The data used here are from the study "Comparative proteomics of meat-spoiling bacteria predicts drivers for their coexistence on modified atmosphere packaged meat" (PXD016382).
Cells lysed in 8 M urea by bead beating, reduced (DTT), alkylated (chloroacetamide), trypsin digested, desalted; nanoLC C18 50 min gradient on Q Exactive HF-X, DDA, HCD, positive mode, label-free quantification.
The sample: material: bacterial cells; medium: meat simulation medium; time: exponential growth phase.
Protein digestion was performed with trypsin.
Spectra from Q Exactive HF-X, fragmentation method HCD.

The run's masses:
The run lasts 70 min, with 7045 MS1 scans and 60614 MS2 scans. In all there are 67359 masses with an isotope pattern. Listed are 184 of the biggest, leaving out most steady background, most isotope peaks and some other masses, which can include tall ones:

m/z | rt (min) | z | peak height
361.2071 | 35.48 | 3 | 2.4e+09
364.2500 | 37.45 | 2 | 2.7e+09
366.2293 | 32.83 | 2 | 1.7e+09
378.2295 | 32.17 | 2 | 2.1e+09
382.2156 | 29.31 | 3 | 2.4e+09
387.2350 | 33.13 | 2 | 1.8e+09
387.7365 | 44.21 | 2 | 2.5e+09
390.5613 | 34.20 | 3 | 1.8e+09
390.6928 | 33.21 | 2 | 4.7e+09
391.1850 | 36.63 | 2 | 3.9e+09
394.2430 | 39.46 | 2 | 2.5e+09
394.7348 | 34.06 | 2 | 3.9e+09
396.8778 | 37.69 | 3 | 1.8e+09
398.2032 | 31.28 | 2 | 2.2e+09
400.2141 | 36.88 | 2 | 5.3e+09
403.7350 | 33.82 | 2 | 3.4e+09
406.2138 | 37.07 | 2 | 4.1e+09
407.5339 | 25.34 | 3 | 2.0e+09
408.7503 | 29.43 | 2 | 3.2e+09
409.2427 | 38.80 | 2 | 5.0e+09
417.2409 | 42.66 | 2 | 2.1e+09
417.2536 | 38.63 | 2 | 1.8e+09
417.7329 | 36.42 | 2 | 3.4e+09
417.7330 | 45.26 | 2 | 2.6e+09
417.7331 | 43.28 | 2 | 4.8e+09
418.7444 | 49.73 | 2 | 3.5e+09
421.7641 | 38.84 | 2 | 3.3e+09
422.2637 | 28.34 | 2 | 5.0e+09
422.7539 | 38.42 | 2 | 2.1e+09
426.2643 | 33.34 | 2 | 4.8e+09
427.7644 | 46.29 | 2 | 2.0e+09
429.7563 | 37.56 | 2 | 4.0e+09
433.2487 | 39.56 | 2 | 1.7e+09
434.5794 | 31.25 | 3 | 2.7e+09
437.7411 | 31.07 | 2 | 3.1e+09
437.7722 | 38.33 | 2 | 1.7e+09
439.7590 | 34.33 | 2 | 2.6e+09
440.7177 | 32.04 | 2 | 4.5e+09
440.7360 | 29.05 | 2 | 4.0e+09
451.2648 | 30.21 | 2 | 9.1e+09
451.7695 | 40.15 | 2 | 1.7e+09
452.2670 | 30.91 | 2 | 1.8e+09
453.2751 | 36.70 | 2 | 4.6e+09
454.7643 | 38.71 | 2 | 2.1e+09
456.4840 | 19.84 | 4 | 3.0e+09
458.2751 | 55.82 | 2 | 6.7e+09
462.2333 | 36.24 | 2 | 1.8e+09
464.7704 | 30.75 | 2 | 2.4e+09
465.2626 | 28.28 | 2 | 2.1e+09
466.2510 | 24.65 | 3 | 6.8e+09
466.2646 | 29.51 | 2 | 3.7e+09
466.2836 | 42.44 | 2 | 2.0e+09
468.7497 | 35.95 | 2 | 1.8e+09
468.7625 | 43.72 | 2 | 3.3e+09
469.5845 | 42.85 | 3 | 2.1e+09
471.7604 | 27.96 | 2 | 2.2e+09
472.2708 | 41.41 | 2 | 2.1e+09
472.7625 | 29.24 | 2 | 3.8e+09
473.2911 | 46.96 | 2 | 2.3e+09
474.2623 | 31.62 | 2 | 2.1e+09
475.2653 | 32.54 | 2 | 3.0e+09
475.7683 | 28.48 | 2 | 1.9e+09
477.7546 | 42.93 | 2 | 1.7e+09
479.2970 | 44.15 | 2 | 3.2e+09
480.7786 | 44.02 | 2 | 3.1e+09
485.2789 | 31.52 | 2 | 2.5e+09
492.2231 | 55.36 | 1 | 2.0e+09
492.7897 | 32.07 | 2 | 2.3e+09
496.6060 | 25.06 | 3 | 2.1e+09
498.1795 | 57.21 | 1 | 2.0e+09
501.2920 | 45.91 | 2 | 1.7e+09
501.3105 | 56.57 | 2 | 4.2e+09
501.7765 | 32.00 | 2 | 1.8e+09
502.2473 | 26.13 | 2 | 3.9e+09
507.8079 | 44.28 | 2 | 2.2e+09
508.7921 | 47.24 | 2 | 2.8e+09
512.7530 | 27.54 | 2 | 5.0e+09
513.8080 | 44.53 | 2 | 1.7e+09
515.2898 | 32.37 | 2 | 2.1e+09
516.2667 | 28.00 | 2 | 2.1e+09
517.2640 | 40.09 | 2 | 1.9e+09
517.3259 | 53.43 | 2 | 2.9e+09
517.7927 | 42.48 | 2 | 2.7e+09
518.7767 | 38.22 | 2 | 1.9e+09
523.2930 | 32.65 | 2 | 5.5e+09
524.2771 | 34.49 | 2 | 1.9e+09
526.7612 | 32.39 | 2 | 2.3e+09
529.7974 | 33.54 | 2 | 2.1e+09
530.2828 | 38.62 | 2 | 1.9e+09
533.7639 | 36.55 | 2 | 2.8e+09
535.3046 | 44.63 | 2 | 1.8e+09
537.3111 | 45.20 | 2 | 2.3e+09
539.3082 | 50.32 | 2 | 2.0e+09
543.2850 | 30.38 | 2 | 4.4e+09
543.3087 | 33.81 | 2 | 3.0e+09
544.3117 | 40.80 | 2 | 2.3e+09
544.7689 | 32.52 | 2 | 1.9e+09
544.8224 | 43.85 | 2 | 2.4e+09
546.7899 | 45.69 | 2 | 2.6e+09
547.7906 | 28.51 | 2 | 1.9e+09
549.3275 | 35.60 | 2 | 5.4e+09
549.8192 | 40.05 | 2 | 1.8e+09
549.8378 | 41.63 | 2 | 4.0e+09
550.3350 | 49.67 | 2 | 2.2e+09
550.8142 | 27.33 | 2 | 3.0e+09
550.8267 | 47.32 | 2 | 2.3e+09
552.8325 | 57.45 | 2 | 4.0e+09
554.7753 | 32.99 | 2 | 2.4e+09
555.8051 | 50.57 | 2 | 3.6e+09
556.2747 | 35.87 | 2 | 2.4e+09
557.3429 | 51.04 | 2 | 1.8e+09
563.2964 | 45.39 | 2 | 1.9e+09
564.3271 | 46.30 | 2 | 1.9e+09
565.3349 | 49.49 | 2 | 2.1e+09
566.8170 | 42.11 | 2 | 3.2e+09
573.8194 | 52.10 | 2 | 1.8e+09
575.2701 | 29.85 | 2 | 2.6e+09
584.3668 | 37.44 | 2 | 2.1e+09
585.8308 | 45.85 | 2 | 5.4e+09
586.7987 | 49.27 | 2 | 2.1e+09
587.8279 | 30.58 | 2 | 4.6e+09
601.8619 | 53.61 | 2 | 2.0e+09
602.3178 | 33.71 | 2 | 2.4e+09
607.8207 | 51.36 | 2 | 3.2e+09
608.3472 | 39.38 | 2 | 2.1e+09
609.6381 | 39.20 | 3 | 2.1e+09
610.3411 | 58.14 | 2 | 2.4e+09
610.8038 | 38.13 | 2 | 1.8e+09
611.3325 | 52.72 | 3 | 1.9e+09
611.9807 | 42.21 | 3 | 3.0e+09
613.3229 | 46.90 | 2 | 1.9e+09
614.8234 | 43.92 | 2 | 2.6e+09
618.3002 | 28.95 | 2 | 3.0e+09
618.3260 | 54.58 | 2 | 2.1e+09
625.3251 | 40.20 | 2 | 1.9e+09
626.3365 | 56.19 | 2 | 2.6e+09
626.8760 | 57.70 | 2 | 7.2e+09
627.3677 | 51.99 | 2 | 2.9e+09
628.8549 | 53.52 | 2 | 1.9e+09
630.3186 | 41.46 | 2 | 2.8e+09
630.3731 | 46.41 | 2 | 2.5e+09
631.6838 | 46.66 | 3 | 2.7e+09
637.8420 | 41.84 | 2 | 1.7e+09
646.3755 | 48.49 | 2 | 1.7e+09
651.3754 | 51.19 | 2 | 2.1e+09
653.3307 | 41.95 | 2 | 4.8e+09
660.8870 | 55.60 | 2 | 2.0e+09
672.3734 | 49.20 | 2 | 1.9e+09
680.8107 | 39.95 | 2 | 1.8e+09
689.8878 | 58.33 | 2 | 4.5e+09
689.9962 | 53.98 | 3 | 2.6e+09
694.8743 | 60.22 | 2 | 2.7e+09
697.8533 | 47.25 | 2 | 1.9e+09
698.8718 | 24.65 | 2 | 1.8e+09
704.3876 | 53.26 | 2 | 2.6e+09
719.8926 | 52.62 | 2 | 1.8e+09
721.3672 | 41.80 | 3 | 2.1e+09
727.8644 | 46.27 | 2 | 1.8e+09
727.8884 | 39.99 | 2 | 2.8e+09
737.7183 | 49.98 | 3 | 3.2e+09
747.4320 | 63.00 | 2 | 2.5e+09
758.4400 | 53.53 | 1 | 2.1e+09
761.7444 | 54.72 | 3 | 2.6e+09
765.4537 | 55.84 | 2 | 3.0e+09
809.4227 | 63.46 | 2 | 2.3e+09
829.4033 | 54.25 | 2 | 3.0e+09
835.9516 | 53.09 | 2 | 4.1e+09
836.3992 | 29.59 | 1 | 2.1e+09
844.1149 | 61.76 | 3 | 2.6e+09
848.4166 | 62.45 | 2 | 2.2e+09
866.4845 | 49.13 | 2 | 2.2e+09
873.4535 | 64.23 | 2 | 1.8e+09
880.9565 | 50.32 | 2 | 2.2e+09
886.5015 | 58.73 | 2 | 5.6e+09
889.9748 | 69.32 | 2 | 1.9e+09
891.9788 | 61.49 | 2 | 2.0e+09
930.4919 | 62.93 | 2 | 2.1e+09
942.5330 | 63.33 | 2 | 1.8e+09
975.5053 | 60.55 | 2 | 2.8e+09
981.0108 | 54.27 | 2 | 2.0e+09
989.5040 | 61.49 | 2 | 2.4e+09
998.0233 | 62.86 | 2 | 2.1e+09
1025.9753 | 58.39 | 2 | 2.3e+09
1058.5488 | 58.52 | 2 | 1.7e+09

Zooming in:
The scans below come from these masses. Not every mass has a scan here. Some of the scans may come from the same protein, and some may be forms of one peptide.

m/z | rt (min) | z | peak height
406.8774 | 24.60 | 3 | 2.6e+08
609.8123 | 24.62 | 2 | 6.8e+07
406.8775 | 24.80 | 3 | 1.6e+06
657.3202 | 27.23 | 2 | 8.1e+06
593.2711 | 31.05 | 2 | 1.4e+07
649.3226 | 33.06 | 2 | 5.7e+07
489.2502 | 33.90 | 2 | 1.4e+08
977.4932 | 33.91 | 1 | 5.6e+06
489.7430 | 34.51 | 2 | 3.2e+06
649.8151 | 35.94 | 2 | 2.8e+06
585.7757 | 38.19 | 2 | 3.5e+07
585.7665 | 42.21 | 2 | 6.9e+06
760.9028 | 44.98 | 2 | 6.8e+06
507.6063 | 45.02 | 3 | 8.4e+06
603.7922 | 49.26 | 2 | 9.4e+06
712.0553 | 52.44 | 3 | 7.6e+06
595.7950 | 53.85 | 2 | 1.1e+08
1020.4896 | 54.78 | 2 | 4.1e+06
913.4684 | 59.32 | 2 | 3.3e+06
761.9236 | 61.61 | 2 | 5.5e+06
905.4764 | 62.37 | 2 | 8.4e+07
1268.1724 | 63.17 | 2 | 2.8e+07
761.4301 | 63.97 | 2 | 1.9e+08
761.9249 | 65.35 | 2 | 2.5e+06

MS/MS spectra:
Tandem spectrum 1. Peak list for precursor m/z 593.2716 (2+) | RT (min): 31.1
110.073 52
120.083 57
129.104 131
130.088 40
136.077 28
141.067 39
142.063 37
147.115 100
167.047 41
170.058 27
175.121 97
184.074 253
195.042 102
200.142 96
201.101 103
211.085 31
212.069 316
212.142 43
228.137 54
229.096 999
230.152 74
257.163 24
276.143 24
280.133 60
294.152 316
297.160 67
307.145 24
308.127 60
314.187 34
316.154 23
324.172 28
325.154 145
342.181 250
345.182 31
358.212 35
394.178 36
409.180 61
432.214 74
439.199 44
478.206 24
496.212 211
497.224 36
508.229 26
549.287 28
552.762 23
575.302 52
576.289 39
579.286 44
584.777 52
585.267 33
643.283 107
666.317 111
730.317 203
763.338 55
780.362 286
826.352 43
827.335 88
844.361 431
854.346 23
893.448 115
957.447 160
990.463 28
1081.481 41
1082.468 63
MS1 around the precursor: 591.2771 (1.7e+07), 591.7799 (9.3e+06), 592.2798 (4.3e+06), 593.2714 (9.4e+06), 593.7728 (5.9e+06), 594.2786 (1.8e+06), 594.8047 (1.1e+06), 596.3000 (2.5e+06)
What each peak is:
229.10: b2
844.36: y7
212.07: b2-NH3
294.15: y2
780.36: y7-CH4SO
342.18: b3
496.21: y4
730.32: y6
957.45: y8
325.15: b3-NH3
129.10: y1-H2O
893.45: y8-CH4SO
666.32: y6-CH4SO
643.28: y5
201.10: a2
147.12: y1
200.14: int. NI-CO
827.34: y7-NH3
432.21: y4-CH4SO
230.15: y2-CH4SO
409.18: y3
120.08: imm(F)
228.14: int. NI
579.29: y5-CH4SO
439.20: b4-NH3
826.35: y7-H2O
130.09: y1-NH3
314.19: a3
211.09: b2-H2O
345.18: y3-CH4SO
324.17: b3-H2O
276.14: y2-H2O
478.21: y4-H2O
Rank 1: NNINSFSDM[+15.9949]K, 99%

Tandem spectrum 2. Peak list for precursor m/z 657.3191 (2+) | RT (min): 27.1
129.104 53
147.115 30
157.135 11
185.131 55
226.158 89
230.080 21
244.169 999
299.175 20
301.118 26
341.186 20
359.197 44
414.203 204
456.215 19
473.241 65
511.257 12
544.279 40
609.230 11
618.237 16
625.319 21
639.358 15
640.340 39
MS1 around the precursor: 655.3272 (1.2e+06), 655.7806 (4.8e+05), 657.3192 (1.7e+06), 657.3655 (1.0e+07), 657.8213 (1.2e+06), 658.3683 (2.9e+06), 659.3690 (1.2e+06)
What each peak is: -
Rank 1: no peptide assigned

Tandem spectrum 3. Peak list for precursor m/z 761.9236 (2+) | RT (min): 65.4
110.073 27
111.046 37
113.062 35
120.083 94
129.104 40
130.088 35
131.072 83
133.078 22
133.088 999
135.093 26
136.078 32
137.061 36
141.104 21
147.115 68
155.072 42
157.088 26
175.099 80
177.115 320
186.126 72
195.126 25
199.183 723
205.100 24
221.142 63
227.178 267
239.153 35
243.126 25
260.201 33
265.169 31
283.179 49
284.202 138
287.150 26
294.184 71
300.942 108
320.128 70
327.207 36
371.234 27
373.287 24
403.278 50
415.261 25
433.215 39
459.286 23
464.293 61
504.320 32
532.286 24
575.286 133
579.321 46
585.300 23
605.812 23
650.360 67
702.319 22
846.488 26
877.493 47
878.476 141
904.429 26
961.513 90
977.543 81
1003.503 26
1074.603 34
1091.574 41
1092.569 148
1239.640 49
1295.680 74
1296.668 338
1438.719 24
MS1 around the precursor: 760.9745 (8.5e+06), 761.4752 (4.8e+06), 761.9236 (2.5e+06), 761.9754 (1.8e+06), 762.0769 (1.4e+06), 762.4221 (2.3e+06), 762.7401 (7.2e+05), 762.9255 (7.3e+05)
What each peak is:
199.18: a2
1296.67: y12
227.18: b2
1092.57: y10
878.48: y8
284.20: b3
120.08: imm(F)
977.54: y9
294.18: y2
320.13: int. GFD
147.12: y1
650.36: y6
464.29: y4
1239.64: y11
579.32: y5
129.10: y1-H2O
433.22: int. IGFD
130.09: y1-NH3
205.10: int. GF
Rank 1: IIGFDVDLAN[+0.9840]AVFK, 99%

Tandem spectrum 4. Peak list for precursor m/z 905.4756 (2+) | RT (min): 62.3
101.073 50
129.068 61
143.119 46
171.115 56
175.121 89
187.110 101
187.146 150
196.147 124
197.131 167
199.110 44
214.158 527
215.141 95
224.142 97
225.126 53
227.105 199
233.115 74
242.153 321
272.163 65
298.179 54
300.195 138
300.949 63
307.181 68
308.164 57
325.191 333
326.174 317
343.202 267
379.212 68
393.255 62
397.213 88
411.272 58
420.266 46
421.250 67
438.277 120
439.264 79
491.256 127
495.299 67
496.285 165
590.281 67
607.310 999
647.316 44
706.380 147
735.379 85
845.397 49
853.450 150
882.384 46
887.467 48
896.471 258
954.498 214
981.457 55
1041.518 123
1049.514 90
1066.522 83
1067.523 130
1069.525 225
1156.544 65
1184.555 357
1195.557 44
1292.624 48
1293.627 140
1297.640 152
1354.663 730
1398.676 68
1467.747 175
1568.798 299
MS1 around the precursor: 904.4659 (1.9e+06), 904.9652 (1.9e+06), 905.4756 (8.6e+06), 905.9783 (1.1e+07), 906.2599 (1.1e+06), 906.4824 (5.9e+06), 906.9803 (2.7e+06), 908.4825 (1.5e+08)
What each peak is:
607.31: y5
1354.66: y12
214.16: a2
1184.56: y10
325.19: b3-H2O
242.15: b2
326.17: b3-NH3
1568.80: y14
343.20: b3
896.47: prec-H2O 2+
1069.53: y9
954.50: y8
1467.75: y13
197.13: int. VP
496.29: b5-NH3
1297.64: y11
187.15: int. IT-CO
853.45: y7
706.38: y6
438.28: b4-H2O
224.14: b2-H2O
215.14: int. IT
175.12: y1
439.26: b4-NH3
379.21: y3
590.28: y5-NH3
495.30: b5-H2O
272.16: int. TIG
171.12: int. IG
225.13: b2-NH3
101.07: a1
143.12: int. IG-CO
Rank 1: QITIGLDDTFVPMGFR, 99%

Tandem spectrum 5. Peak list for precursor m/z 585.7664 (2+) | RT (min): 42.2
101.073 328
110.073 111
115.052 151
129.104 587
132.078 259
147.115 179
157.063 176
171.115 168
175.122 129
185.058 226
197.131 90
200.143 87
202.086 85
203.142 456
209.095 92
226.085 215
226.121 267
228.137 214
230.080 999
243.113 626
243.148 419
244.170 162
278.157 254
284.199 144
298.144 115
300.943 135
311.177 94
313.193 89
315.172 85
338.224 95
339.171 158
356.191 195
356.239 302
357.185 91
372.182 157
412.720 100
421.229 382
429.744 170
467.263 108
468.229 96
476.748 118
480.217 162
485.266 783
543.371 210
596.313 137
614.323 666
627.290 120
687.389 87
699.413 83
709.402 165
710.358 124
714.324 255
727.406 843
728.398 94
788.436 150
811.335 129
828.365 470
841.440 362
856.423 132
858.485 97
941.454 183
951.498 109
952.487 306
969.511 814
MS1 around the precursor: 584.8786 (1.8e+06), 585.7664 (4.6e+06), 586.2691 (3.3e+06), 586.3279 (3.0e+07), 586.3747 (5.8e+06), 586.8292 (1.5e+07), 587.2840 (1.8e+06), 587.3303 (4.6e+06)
What each peak is:
230.08: b2
129.10: y1-H2O
828.37: y7
714.32: y6
278.16: y2
941.45: y8
147.12: y1
480.22: y4
811.34: y7-NH3
627.29: y5
202.09: a2
315.17: a3
Rank 1: NN[+0.9840]INSFSDMK, 75%; N[+0.9840]NINSFSDMK, 25%
The doubt is over which residue is modified.

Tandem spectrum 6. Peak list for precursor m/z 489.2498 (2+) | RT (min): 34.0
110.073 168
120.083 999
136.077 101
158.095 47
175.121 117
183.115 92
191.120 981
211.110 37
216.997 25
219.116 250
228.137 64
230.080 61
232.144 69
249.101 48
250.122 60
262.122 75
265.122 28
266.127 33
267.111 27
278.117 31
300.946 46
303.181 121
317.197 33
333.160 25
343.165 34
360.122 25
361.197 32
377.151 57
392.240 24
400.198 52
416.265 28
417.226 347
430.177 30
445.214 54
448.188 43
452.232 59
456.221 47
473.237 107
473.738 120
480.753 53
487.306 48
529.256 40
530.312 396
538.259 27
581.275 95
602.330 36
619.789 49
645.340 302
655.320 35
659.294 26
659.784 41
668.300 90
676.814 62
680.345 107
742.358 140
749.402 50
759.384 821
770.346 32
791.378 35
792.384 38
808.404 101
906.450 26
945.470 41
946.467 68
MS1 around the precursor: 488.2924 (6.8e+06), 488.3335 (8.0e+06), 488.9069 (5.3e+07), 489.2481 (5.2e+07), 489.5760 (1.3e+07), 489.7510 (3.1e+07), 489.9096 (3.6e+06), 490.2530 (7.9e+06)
What each peak is:
120.08: imm(F)
191.12: a2
759.38: y7
530.31: y5
417.23: y4
645.34: y6
219.12: b2
742.36: y7-NH3
303.18: y3
175.12: y1
262.12: int. FN
232.14: y2
228.14: int. LN
230.08: int. ND
377.15: int. FND
445.21: y8-NH3 2+
400.20: y4-NH3
158.10: y1-NH3
448.19: b4
343.17: int. NDL
430.18: b4-H2O
906.45: y8
333.16: b3
Rank 1: AFNDLNAGR, 99%

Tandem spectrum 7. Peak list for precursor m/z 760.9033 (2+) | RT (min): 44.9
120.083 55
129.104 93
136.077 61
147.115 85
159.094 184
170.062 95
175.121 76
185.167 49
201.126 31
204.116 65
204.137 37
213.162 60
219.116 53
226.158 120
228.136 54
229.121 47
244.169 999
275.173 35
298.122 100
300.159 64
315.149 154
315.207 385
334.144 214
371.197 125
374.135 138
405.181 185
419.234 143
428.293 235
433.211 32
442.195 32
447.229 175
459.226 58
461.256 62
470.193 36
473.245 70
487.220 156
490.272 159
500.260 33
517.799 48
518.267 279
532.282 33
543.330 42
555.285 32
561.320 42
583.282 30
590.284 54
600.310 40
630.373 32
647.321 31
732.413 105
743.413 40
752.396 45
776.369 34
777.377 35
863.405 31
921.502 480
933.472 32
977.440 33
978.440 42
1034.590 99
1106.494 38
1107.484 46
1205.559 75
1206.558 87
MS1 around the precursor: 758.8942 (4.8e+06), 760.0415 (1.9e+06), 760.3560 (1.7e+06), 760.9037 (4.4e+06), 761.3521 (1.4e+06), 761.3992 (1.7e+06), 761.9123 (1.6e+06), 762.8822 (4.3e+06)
What each peak is:
921.50: y9
487.22: b5
374.14: b4
1034.59: y10
175.12: y1
461.26: y9 2+
459.23: a5
517.80: y10 2+
752.40: prec-NH3 2+
600.31: b6
470.19: b5-NH3
630.37: y6
583.28: b6-NH3
Rank 1: DSGNILPGHGGILDR, 90%
Probable co-eluting peptide: WQVENSWGEEAGK [z=2] - y1 147.12, y2 204.14, y3 275.17, b2 315.15, y6 590.28, y7 776.37, y8 863.41, y9 977.44, y10 1106.49, y11 1205.56

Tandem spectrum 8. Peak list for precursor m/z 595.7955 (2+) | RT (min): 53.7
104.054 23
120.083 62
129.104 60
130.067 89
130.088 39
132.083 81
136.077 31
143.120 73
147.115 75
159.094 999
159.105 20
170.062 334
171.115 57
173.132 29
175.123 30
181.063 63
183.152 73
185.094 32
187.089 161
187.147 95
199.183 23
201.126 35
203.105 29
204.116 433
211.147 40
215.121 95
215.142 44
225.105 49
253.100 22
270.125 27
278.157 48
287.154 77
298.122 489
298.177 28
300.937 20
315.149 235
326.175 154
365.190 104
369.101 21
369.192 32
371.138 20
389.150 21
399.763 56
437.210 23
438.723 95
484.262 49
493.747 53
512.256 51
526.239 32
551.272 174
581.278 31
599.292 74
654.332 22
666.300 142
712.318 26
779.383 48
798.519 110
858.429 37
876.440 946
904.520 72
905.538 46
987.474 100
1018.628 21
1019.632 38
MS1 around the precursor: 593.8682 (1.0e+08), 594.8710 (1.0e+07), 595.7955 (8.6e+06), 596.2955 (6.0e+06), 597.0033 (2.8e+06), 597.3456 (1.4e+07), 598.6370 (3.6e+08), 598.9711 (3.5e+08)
What each peak is:
159.09: imm(W)
876.44: y7
298.12: b2-NH3
315.15: b2
551.27: y4
326.18: int. PID
666.30: y5
365.19: y3
987.47: y8-NH3
438.72: y7 2+
287.15: a2
147.12: y1
599.29: int. PIDWS
183.15: int. PI-CO
129.10: y1-H2O
493.75: y8-H2O 2+
512.26: int. PIDW
278.16: y2
779.38: y6
211.15: int. PI
130.09: y1-NH3
858.43: y7-H2O
104.05: imm(M)
389.15: int. DWS
371.14: int. DWS-H2O
Rank 1: WQPIDWSMK, 99%

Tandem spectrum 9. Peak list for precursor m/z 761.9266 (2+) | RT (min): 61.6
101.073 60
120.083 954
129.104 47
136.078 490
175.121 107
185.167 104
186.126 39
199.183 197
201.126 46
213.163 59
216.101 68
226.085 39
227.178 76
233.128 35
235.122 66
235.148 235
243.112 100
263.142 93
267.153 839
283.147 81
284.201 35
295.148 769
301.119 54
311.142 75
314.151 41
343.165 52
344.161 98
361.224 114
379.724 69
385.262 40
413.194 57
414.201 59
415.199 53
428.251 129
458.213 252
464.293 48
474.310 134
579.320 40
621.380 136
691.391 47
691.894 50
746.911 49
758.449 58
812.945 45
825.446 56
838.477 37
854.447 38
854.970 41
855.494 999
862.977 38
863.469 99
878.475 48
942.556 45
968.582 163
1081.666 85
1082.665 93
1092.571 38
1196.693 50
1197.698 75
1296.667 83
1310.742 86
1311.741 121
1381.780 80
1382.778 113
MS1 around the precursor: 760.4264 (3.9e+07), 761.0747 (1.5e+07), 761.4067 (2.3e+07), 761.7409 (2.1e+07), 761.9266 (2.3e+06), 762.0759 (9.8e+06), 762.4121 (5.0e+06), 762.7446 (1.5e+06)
Same precursor as scan 3, but 4 min earlier. Shared peaks include that scan's b2, b3, y4, y5, y8, y10 and y12.
What each peak is:
120.08: imm(F)
199.18: a2
1296.67: y12
227.18: b2
878.48: y8
464.29: y4
129.10: y1-H2O
579.32: y5
1092.57: y10
284.20: b3
Rank 1: IIGFDVDLAN[+0.9840]AVFK, 55%; something else, 45%

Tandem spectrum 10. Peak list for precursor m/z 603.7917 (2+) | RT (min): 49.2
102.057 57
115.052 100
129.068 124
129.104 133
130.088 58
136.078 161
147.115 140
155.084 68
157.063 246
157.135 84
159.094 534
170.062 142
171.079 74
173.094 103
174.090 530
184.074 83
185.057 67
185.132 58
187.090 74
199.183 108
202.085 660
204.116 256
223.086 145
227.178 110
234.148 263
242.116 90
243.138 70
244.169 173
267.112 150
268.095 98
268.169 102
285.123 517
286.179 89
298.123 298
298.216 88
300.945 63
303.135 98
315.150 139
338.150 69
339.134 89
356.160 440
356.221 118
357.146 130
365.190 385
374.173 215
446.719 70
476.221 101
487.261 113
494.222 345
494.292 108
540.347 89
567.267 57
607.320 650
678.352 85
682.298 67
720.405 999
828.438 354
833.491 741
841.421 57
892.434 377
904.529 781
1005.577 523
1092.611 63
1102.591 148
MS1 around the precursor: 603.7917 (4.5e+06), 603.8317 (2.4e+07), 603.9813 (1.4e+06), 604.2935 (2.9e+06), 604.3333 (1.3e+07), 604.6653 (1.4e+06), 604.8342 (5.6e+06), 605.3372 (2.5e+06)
Against scan 8, the neutral mass is about 15.99 Da heavier. The peaks in common include that scan's b2 and y1. Moved by the same mass, divided by the ion's charge: scan 8's y4 to 567.27, y5 to 682.30, y7 to 892.43, y7 2+ to 446.72.
What each peak is:
159.09: imm(W)
892.43: y7
828.44: y7-CH4SO
298.12: b2-NH3
147.12: y1
315.15: b2
129.10: y1-H2O
446.72: y7 2+
682.30: y5
130.09: y1-NH3
567.27: y4
Rank 1: WQPIDWSM[+15.9949]K, 85%; something else, 15%
Probable co-eluting peptide: NSTAIILEMSK [z=2] - b2 202.09, y2 234.15, b3 303.14, y3 365.19, b4 374.17, b5 487.26, y5 607.32, y6 720.41, y7 833.49, y8 904.53, y9 1005.58, y10 1092.61

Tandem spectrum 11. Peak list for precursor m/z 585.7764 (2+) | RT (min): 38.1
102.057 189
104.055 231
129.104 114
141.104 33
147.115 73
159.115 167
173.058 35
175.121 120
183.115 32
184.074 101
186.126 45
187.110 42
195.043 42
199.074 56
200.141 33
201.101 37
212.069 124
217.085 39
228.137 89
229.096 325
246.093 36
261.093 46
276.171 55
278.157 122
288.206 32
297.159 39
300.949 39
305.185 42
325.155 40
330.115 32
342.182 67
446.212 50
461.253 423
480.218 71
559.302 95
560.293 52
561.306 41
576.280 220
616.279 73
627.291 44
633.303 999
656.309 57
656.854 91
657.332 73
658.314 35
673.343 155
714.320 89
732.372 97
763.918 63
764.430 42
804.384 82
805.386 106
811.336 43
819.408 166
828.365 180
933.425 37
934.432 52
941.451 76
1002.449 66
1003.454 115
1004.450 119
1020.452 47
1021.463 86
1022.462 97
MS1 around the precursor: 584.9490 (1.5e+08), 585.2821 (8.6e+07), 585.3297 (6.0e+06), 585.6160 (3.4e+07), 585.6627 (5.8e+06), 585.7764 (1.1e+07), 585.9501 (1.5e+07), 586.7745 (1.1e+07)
What each peak is:
229.10: b2
104.06: imm(M)
828.37: y7
212.07: b2-NH3
278.16: y2
129.10: y1-H2O
714.32: y6
941.45: y8
147.12: y1
480.22: y4
342.18: b3
627.29: y5
811.34: y7-NH3
325.16: b3-NH3
201.10: a2
Rank 1: NNINSFSDMK via the M+1 peak, 99%

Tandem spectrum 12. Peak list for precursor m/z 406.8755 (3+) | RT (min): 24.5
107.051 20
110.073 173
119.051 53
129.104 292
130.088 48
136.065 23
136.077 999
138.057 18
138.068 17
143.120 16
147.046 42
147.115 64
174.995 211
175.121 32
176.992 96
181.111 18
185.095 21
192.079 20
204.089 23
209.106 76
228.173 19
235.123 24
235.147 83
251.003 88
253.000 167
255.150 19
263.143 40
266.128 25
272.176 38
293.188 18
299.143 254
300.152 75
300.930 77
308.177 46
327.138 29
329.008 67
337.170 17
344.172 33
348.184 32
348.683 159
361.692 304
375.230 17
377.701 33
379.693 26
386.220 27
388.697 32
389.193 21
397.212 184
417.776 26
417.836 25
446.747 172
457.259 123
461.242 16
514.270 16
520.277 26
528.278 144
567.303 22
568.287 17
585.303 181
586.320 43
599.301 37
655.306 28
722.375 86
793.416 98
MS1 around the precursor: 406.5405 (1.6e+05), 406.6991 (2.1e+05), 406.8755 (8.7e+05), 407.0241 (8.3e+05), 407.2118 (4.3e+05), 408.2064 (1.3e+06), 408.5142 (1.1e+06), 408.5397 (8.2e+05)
What each peak is:
136.08: imm(Y)
361.69: y6 2+
299.14: a2
397.21: y7 2+
110.07: imm(H)
446.75: y8 2+
528.28: y9 2+
457.26: y4
793.42: y7
722.38: y6
235.15: int. YV-CO
209.11: int. AH
308.18: int. VAH
263.14: int. YV
272.18: y2
175.12: y1
388.70: y7-NH3 2+
327.14: b2
386.22: y3
266.13: int. HQ
255.15: y2-NH3
181.11: int. AH-CO
568.29: y5-NH3
Rank 1: YYVAHQANPR, 90%

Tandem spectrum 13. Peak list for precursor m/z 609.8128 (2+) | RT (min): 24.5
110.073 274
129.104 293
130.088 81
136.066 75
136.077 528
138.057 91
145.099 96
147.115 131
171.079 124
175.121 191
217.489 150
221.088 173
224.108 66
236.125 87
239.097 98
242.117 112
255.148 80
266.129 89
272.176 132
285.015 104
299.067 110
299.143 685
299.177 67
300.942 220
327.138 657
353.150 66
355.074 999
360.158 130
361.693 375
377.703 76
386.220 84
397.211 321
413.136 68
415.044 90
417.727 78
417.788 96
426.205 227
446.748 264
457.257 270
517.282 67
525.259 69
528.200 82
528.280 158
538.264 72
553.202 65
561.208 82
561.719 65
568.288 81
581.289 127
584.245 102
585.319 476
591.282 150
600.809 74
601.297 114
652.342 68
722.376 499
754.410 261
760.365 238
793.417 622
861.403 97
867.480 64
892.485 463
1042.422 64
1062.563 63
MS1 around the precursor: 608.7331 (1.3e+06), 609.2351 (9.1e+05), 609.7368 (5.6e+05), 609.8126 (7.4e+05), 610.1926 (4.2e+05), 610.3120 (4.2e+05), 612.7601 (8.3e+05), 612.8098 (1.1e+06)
The same neutral mass as scan 12, at another charge and at about the same time. Recurring here: scan 12's y3, y4, y6, y6 2+, y7, y7 2+, y8 2+ and y9 2+.
What each peak is:
299.14: a2
327.14: b2
793.42: y7
136.08: imm(Y)
722.38: y6
585.32: y5
892.49: y8
361.69: y6 2+
397.21: y7 2+
110.07: imm(H)
457.26: y4
446.75: y8 2+
426.21: b3
175.12: y1
528.28: y9 2+
272.18: y2
601.30: prec-NH3 2+
266.13: int. HQ
386.22: y3
568.29: y5-NH3
255.15: y2-NH3
600.81: prec-H2O 2+
Rank 1: YYVAHQANPR, 99%

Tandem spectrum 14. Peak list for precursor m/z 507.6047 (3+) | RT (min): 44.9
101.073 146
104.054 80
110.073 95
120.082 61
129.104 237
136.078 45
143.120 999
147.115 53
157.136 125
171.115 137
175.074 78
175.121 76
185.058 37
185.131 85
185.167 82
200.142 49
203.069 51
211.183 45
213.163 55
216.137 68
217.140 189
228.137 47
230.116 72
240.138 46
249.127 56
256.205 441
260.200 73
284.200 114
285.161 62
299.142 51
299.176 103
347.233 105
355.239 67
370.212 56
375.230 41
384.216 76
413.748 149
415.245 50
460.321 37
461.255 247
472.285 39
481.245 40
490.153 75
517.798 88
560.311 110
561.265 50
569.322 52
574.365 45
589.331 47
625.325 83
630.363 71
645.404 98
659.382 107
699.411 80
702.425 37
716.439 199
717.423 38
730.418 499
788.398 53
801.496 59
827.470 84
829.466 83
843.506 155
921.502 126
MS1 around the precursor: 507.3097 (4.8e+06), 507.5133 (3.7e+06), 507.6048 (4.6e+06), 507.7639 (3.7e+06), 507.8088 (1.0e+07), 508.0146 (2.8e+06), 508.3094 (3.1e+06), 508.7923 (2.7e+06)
The same neutral mass as scan 7, at another charge and at about the same time. Recurring here: scan 7's y1, y6, y9, y9 2+ and y10 2+.
What each peak is:
461.26: y9 2+
921.50: y9
110.07: imm(H)
517.80: y10 2+
175.07: a2
175.12: y1
384.22: y7 2+
630.36: y6
203.07: b2
185.06: b2-H2O
Rank 1: DSGNILPGHGGILDR, 90%
Probable co-eluting peptide: GLQAANISKL [z=2] - b2 171.12, y2 260.20, b3 299.18, y3 347.23, b4 370.21, y4 460.32, y5 574.37, y6 645.40, y7 716.44

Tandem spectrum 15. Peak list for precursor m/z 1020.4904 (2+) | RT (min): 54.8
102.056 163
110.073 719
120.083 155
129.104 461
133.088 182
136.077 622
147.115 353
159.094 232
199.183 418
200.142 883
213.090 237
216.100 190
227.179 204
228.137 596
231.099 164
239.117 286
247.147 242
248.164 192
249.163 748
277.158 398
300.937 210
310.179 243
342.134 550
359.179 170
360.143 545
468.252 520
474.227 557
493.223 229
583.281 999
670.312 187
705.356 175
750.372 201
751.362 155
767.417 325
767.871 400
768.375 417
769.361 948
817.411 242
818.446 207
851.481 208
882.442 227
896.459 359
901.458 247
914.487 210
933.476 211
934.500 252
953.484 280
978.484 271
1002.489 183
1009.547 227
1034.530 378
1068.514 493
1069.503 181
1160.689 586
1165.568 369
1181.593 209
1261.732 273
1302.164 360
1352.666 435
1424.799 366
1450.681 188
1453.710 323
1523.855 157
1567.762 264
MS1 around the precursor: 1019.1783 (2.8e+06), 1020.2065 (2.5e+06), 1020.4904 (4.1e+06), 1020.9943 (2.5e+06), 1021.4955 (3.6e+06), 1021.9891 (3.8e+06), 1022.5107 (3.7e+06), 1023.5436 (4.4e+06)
What each peak is:
583.28: y5
769.36: y6
136.08: imm(Y)
342.13: b3-H2O
360.14: b3
468.25: y4
1068.51: y9
129.10: y1-H2O
1352.67: y12
147.12: y1
1453.71: y13
953.48: y8
1567.76: y14
213.09: b2-H2O
159.09: imm(W)
882.44: y7
1181.59: y10
248.16: y2
670.31: b6-H2O
1069.50: b10-H2O
231.10: b2
102.06: a1
Rank 1: ETELNTGNIDAIWN[+0.9840]GYTK, 99%

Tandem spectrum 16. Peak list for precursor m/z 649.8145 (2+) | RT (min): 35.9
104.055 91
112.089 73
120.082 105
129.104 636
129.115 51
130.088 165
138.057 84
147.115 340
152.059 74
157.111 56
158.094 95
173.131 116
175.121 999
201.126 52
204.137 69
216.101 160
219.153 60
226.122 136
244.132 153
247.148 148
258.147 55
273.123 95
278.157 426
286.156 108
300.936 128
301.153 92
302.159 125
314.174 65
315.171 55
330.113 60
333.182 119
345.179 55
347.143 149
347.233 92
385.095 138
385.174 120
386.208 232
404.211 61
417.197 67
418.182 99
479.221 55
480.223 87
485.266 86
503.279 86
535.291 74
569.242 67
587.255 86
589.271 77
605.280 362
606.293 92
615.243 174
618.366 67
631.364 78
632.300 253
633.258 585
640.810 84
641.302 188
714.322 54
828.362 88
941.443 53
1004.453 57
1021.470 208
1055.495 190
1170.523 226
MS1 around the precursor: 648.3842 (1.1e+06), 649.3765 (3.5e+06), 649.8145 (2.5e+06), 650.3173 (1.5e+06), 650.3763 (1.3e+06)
What each peak is:
129.10: y1-H2O
278.16: y2
147.12: y1
1170.52: y10
1021.47: b9
1055.50: y9
641.30: prec-NH3 2+
130.09: y1-NH3
244.13: b2
226.12: b2-H2O
120.08: imm(F)
104.06: imm(M)
828.36: y7
480.22: y4
640.81: prec-H2O 2+
1004.45: b9-NH3
315.17: int. INS
714.32: y6
941.44: y8
Rank 1: KN[+0.9840]NINSFSDMK, 99%

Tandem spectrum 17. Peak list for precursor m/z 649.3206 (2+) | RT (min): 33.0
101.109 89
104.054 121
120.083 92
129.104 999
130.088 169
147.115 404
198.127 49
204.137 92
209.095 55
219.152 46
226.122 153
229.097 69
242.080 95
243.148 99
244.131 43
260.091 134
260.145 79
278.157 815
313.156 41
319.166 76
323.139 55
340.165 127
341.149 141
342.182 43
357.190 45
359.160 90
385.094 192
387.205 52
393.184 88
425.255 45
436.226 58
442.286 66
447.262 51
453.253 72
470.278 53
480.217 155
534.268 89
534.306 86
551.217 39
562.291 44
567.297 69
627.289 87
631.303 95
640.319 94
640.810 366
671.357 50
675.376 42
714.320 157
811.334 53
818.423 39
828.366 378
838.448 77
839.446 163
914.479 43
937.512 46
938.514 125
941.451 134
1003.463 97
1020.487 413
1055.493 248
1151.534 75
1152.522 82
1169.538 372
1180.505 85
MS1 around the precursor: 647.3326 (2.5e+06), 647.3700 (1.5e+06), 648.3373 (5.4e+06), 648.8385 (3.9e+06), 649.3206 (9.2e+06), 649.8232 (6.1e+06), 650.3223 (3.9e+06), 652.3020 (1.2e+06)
Against scan 16, the neutral mass is about 0.99 Da lighter. Recurring here: scan 16's y1, y2, y4, y6, y7, y8 and y9. Shifted by that mass: scan 16's b2 to 243.15, b9 to 1020.49, y10 to 1169.54.
What each peak is:
129.10: y1-H2O
278.16: y2
1020.49: b9
147.12: y1
828.37: y7
1169.54: y10
640.81: prec-NH3 2+
1055.49: y9
130.09: y1-NH3
714.32: y6
480.22: y4
226.12: b2-NH3
941.45: y8
340.17: b3-NH3
104.05: imm(M)
243.15: b2
1003.46: b9-NH3
640.32: prec-H2O 2+
120.08: imm(F)
101.11: a1
393.18: y3
627.29: y5
1152.52: y10-NH3
260.15: y2-H2O
1151.53: b10
453.25: b4-NH3
229.10: int. NN
567.30: b5-NH3
442.29: a4
470.28: b4
811.33: y7-NH3
671.36: b6
357.19: b3
342.18: int. NNI
818.42: b7
Rank 1: KNNINSFSDMK, 99%

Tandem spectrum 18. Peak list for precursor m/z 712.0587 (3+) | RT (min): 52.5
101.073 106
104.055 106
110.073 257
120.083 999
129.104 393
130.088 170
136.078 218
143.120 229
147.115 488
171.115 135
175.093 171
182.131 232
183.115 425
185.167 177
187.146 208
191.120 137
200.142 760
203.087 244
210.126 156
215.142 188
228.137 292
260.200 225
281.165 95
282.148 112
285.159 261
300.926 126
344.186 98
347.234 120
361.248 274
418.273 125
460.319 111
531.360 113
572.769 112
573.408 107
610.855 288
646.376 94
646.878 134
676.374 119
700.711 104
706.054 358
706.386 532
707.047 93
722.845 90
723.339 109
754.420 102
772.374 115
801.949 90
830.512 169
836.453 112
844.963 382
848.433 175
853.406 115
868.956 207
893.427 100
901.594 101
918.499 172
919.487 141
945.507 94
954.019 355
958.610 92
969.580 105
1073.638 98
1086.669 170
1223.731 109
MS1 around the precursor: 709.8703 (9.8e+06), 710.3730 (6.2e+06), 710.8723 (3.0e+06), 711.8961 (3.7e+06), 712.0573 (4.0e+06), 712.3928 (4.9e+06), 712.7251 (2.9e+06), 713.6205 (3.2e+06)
What each peak is:
120.08: imm(F)
200.14: a2
706.39: prec-NH3 3+
147.12: y1
129.10: y1-H2O
844.96: y15 2+
706.05: prec-H2O 3+
954.02: y17 2+
228.14: b2
361.25: y3
110.07: imm(H)
143.12: int. VA-CO
260.20: y2
136.08: imm(Y)
187.15: int. TL-CO
215.14: int. TL
918.50: y16 2+
1086.67: y10
130.09: y1-NH3
210.13: b2-H2O
171.12: int. VA
772.37: b14-H2O 2+
282.15: b3-NH3
572.77: b10-H2O 2+
836.45: y15-NH3 2+
460.32: y4
1223.73: y11
723.34: b13-NH3 2+
573.41: y5
101.07: a1
893.43: b8-H2O
281.17: b3-H2O
945.51: y17-NH3 2+
722.85: b13-H2O 2+
Rank 1: QVAFSNTYHNATQVLVTLK, 99%
Probable co-eluting peptide: MAFDKDAIIASLK [z=2] - b2 203.09, y3 347.23, y4 418.27, y5 531.36, y8 830.51, y9 958.61, y10 1073.64

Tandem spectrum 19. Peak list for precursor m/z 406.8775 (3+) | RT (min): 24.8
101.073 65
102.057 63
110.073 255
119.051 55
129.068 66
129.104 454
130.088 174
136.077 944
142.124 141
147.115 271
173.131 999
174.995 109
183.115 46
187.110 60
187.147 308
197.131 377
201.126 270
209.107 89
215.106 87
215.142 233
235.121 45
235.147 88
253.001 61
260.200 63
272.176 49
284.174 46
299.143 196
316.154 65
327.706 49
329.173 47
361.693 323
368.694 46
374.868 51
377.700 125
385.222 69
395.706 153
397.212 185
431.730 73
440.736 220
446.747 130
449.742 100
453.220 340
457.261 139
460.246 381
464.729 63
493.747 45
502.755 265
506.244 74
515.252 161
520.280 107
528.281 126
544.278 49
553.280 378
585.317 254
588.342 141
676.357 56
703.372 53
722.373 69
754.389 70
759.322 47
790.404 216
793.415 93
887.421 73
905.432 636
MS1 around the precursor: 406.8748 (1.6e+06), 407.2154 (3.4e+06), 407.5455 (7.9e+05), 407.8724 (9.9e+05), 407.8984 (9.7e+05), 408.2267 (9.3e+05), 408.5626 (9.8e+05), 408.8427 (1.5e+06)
Same neutral mass as scan 13, at another charge and at about the same time. Recurring here: scan 13's y4, y5, y6, y6 2+, y7, y7 2+, y8 2+ and y9 2+.
What each peak is:
136.08: imm(Y)
361.69: y6 2+
110.07: imm(H)
585.32: y5
299.14: a2
397.21: y7 2+
457.26: y4
446.75: y8 2+
528.28: y9 2+
793.42: y7
722.37: y6
101.07: imm(Q)
272.18: y2
Rank 1: YYVAHQANPR, 99%
Probable co-eluting peptide: ITVDSDKPSEK [z=3] - y1 147.12, b2 215.14, y4 460.25, y5 588.34, y6 703.37, y7 790.40, y8 905.43

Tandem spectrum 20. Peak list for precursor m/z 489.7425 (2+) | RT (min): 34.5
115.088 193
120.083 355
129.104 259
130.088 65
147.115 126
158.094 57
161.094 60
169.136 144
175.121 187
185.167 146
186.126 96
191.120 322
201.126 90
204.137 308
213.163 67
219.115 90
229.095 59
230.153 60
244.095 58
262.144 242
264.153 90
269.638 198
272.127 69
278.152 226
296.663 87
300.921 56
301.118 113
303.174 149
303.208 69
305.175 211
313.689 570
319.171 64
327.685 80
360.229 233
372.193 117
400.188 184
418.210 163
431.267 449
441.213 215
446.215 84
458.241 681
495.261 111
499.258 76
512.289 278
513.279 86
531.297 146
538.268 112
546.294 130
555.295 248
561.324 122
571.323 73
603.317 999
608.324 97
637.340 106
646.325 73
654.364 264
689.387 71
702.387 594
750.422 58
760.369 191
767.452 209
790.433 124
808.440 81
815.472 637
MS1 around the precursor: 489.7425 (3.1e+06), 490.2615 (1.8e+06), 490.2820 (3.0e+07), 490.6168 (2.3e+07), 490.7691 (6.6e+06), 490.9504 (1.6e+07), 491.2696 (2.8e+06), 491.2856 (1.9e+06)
Compared with scan 6, the neutral mass is about 0.99 Da heavier. The peaks in common include scan 6's b2 and y1. Shifted by that mass: scan 6's y4 to 418.21, y5 to 531.30, y6 to 646.33, y7 to 760.37.
What each peak is:
120.08: imm(F)
191.12: a2
760.37: y7
175.12: y1
418.21: y4
531.30: y5
219.12: b2
646.33: y6
158.09: y1-NH3
Rank 1: AFNDLN[+0.9840]AGR, 85%; something else, 15%

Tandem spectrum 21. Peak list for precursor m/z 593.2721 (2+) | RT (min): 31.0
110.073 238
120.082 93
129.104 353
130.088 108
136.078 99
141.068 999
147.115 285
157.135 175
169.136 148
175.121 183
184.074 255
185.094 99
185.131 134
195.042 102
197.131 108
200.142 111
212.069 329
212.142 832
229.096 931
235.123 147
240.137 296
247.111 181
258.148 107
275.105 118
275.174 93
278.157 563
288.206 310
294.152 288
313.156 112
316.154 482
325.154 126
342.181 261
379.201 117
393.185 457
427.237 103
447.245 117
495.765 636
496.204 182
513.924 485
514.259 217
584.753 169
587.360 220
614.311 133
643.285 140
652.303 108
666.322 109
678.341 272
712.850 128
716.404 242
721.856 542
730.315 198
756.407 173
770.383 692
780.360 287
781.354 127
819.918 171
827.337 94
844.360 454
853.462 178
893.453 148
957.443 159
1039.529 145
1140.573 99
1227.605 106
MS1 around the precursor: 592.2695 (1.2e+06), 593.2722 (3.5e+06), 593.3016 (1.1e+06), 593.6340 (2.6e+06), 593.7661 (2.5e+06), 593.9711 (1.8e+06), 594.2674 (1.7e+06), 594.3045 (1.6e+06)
The same precursor as scan 1 and at about the same time. Shared peaks include that scan's b2, b3, y1, y2, y5, y6, y7 and y8.
What each peak is:
229.10: b2
844.36: y7
129.10: y1-H2O
212.07: b2-NH3
294.15: y2
780.36: y7-CH4SO
147.12: y1
342.18: b3
730.32: y6
584.75: prec-NH3 2+
957.44: y8
643.29: y5
325.15: b3-NH3
130.09: y1-NH3
827.34: y7-NH3
120.08: imm(F)
Rank 1: NNINSFSDM[+15.9949]K, 99%

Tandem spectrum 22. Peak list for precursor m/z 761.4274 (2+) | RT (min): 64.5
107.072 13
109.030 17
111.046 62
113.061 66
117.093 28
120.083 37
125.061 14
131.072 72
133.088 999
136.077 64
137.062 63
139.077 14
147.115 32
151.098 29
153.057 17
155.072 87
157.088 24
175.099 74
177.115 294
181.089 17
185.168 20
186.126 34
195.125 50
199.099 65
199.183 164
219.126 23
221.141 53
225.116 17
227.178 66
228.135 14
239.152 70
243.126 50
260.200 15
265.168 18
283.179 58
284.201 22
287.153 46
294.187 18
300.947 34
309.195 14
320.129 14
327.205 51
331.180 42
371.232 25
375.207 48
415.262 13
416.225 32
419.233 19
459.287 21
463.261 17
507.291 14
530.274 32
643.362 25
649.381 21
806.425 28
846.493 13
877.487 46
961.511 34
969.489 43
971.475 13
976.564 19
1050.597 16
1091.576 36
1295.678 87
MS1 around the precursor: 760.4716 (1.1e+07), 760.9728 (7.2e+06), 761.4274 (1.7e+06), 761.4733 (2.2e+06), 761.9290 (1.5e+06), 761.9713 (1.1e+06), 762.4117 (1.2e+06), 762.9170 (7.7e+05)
Against scan 3, the neutral mass is about 0.99 Da lighter. Recurring here: that scan's b2, b3, y1 and y2. Moved by the same mass: scan 3's y6 to 649.38, y8 to 877.49, y9 to 976.56, y10 to 1091.58, y12 to 1295.68.
What each peak is:
199.18: a2
1295.68: y12
227.18: b2
877.49: y8
120.08: imm(F)
1091.58: y10
147.12: y1
284.20: b3
649.38: y6
976.56: y9
294.19: y2
Rank 1: IIGFDVDLANAVFK, 90%

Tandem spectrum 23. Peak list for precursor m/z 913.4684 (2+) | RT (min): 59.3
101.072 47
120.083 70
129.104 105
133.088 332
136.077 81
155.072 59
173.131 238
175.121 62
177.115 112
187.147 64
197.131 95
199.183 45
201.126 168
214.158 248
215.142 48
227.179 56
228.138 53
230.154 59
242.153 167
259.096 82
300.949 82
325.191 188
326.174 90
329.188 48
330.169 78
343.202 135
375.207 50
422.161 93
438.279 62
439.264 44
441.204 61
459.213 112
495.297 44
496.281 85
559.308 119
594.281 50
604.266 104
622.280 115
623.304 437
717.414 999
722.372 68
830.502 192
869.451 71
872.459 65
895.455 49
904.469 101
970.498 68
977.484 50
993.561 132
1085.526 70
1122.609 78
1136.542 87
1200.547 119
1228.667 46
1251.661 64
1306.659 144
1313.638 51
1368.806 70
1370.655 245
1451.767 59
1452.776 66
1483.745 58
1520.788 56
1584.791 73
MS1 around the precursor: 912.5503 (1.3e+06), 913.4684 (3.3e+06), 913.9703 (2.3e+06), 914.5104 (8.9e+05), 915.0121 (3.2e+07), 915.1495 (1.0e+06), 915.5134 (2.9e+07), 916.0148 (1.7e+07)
Relative to scan 4, the neutral mass is about 15.99 Da heavier. Shared peaks include that scan's b2, b3 and y1. Moved by the same mass: that scan's y5 to 623.30, y6 to 722.37, y7 to 869.45, y8 to 970.50, y9 to 1085.53.
What each peak is:
623.30: y5
214.16: a2
1370.66: y12
325.19: b3-H2O
242.15: b2
1306.66: y12-CH4SO
343.20: b3
1200.55: y10
559.31: y5-CH4SO
904.47: prec-H2O 2+
326.17: b3-NH3
496.28: b5-NH3
1584.79: y14
869.45: y7
120.08: imm(F)
1085.53: y9
970.50: y8
722.37: y6
175.12: y1
438.28: b4-H2O
1483.75: y13
1520.79: y14-CH4SO
1313.64: y11
101.07: a1
439.26: b4-NH3
495.30: b5-H2O
Rank 1: QITIGLDDTFVPM[+15.9949]GFR, 90%

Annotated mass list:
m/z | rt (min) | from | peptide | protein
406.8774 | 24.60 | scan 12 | YYVAHQANPR | Amino acid ABC transporter substrate-binding protein (A0A9Q3SYQ5)
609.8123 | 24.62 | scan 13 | YYVAHQANPR | Amino acid ABC transporter substrate-binding protein (A0A9Q3SYQ5)
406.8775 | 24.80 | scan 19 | YYVAHQANPR | Amino acid ABC transporter substrate-binding protein (A0A9Q3SYQ5)
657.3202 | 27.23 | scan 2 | not assigned | -
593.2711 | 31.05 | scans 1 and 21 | NNINSFSDM[+15.9949]K | Amino acid ABC transporter substrate-binding protein (A0A9Q3SYQ5)
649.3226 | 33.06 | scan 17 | KNNINSFSDMK | Amino acid ABC transporter substrate-binding protein (A0A9Q3SYQ5)
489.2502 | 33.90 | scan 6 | AFNDLNAGR | Amino acid ABC transporter substrate-binding protein (A0A9Q3SYQ5)
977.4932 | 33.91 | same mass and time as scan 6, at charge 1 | AFNDLNAGR | Amino acid ABC transporter substrate-binding protein (A0A9Q3SYQ5)
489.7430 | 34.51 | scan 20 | AFNDLN[+0.9840]AGR | Amino acid ABC transporter substrate-binding protein (A0A9Q3SYQ5)
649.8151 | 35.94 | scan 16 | KN[+0.9840]NINSFSDMK | Amino acid ABC transporter substrate-binding protein (A0A9Q3SYQ5)
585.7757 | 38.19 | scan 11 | NNINSFSDMK via the M+1 peak | Amino acid ABC transporter substrate-binding protein (A0A9Q3SYQ5)
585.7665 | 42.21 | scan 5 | NN[+0.9840]INSFSDMK (site uncertain) | Amino acid ABC transporter substrate-binding protein (A0A9Q3SYQ5)
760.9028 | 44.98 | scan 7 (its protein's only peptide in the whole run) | DSGNILPGHGGILDR | Phosphatidate cytidylyltransferase (A0A9Q3SWK5) (rests on one peptide)
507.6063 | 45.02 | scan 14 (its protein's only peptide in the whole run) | DSGNILPGHGGILDR | Phosphatidate cytidylyltransferase (A0A9Q3SWK5) (rests on one peptide)
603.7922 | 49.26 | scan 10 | WQPIDWSM[+15.9949]K | Amino acid ABC transporter substrate-binding protein (A0A9Q3SYQ5)
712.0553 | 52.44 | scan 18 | QVAFSNTYHNATQVLVTLK | Amino acid ABC transporter substrate-binding protein (A0A9Q3SYQ5)
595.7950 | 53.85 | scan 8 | WQPIDWSMK | Amino acid ABC transporter substrate-binding protein (A0A9Q3SYQ5)
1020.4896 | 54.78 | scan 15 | ETELNTGNIDAIWN[+0.9840]GYTK | Amino acid ABC transporter substrate-binding protein (A0A9Q3SYQ5)
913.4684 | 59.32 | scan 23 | QITIGLDDTFVPM[+15.9949]GFR | Amino acid ABC transporter substrate-binding protein (A0A9Q3SYQ5)
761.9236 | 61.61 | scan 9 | IIGFDVDLAN[+0.9840]AVFK (uncertain) | Amino acid ABC transporter substrate-binding protein (A0A9Q3SYQ5), if the peptide is right
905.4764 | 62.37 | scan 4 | QITIGLDDTFVPMGFR | Amino acid ABC transporter substrate-binding protein (A0A9Q3SYQ5)
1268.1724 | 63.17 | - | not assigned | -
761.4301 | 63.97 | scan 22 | IIGFDVDLANAVFK | Amino acid ABC transporter substrate-binding protein (A0A9Q3SYQ5)
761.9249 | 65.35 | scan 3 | IIGFDVDLAN[+0.9840]AVFK | Amino acid ABC transporter substrate-binding protein (A0A9Q3SYQ5)

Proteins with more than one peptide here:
- Scans 1, 3, 4, 5, 6, 8, 10, 11, 12, 13, 15, 16, 17, 18, 19, 20, 21, 22 and 23: 9 peptides of Amino acid ABC transporter substrate-binding protein (KIJ12_09065, A0A9Q3SYQ5). These scans cover residues 57-72, 78-91, 99-125, 132-161, 202-210 and 223-232 of its 284 residues. Scan 9 may belong here too.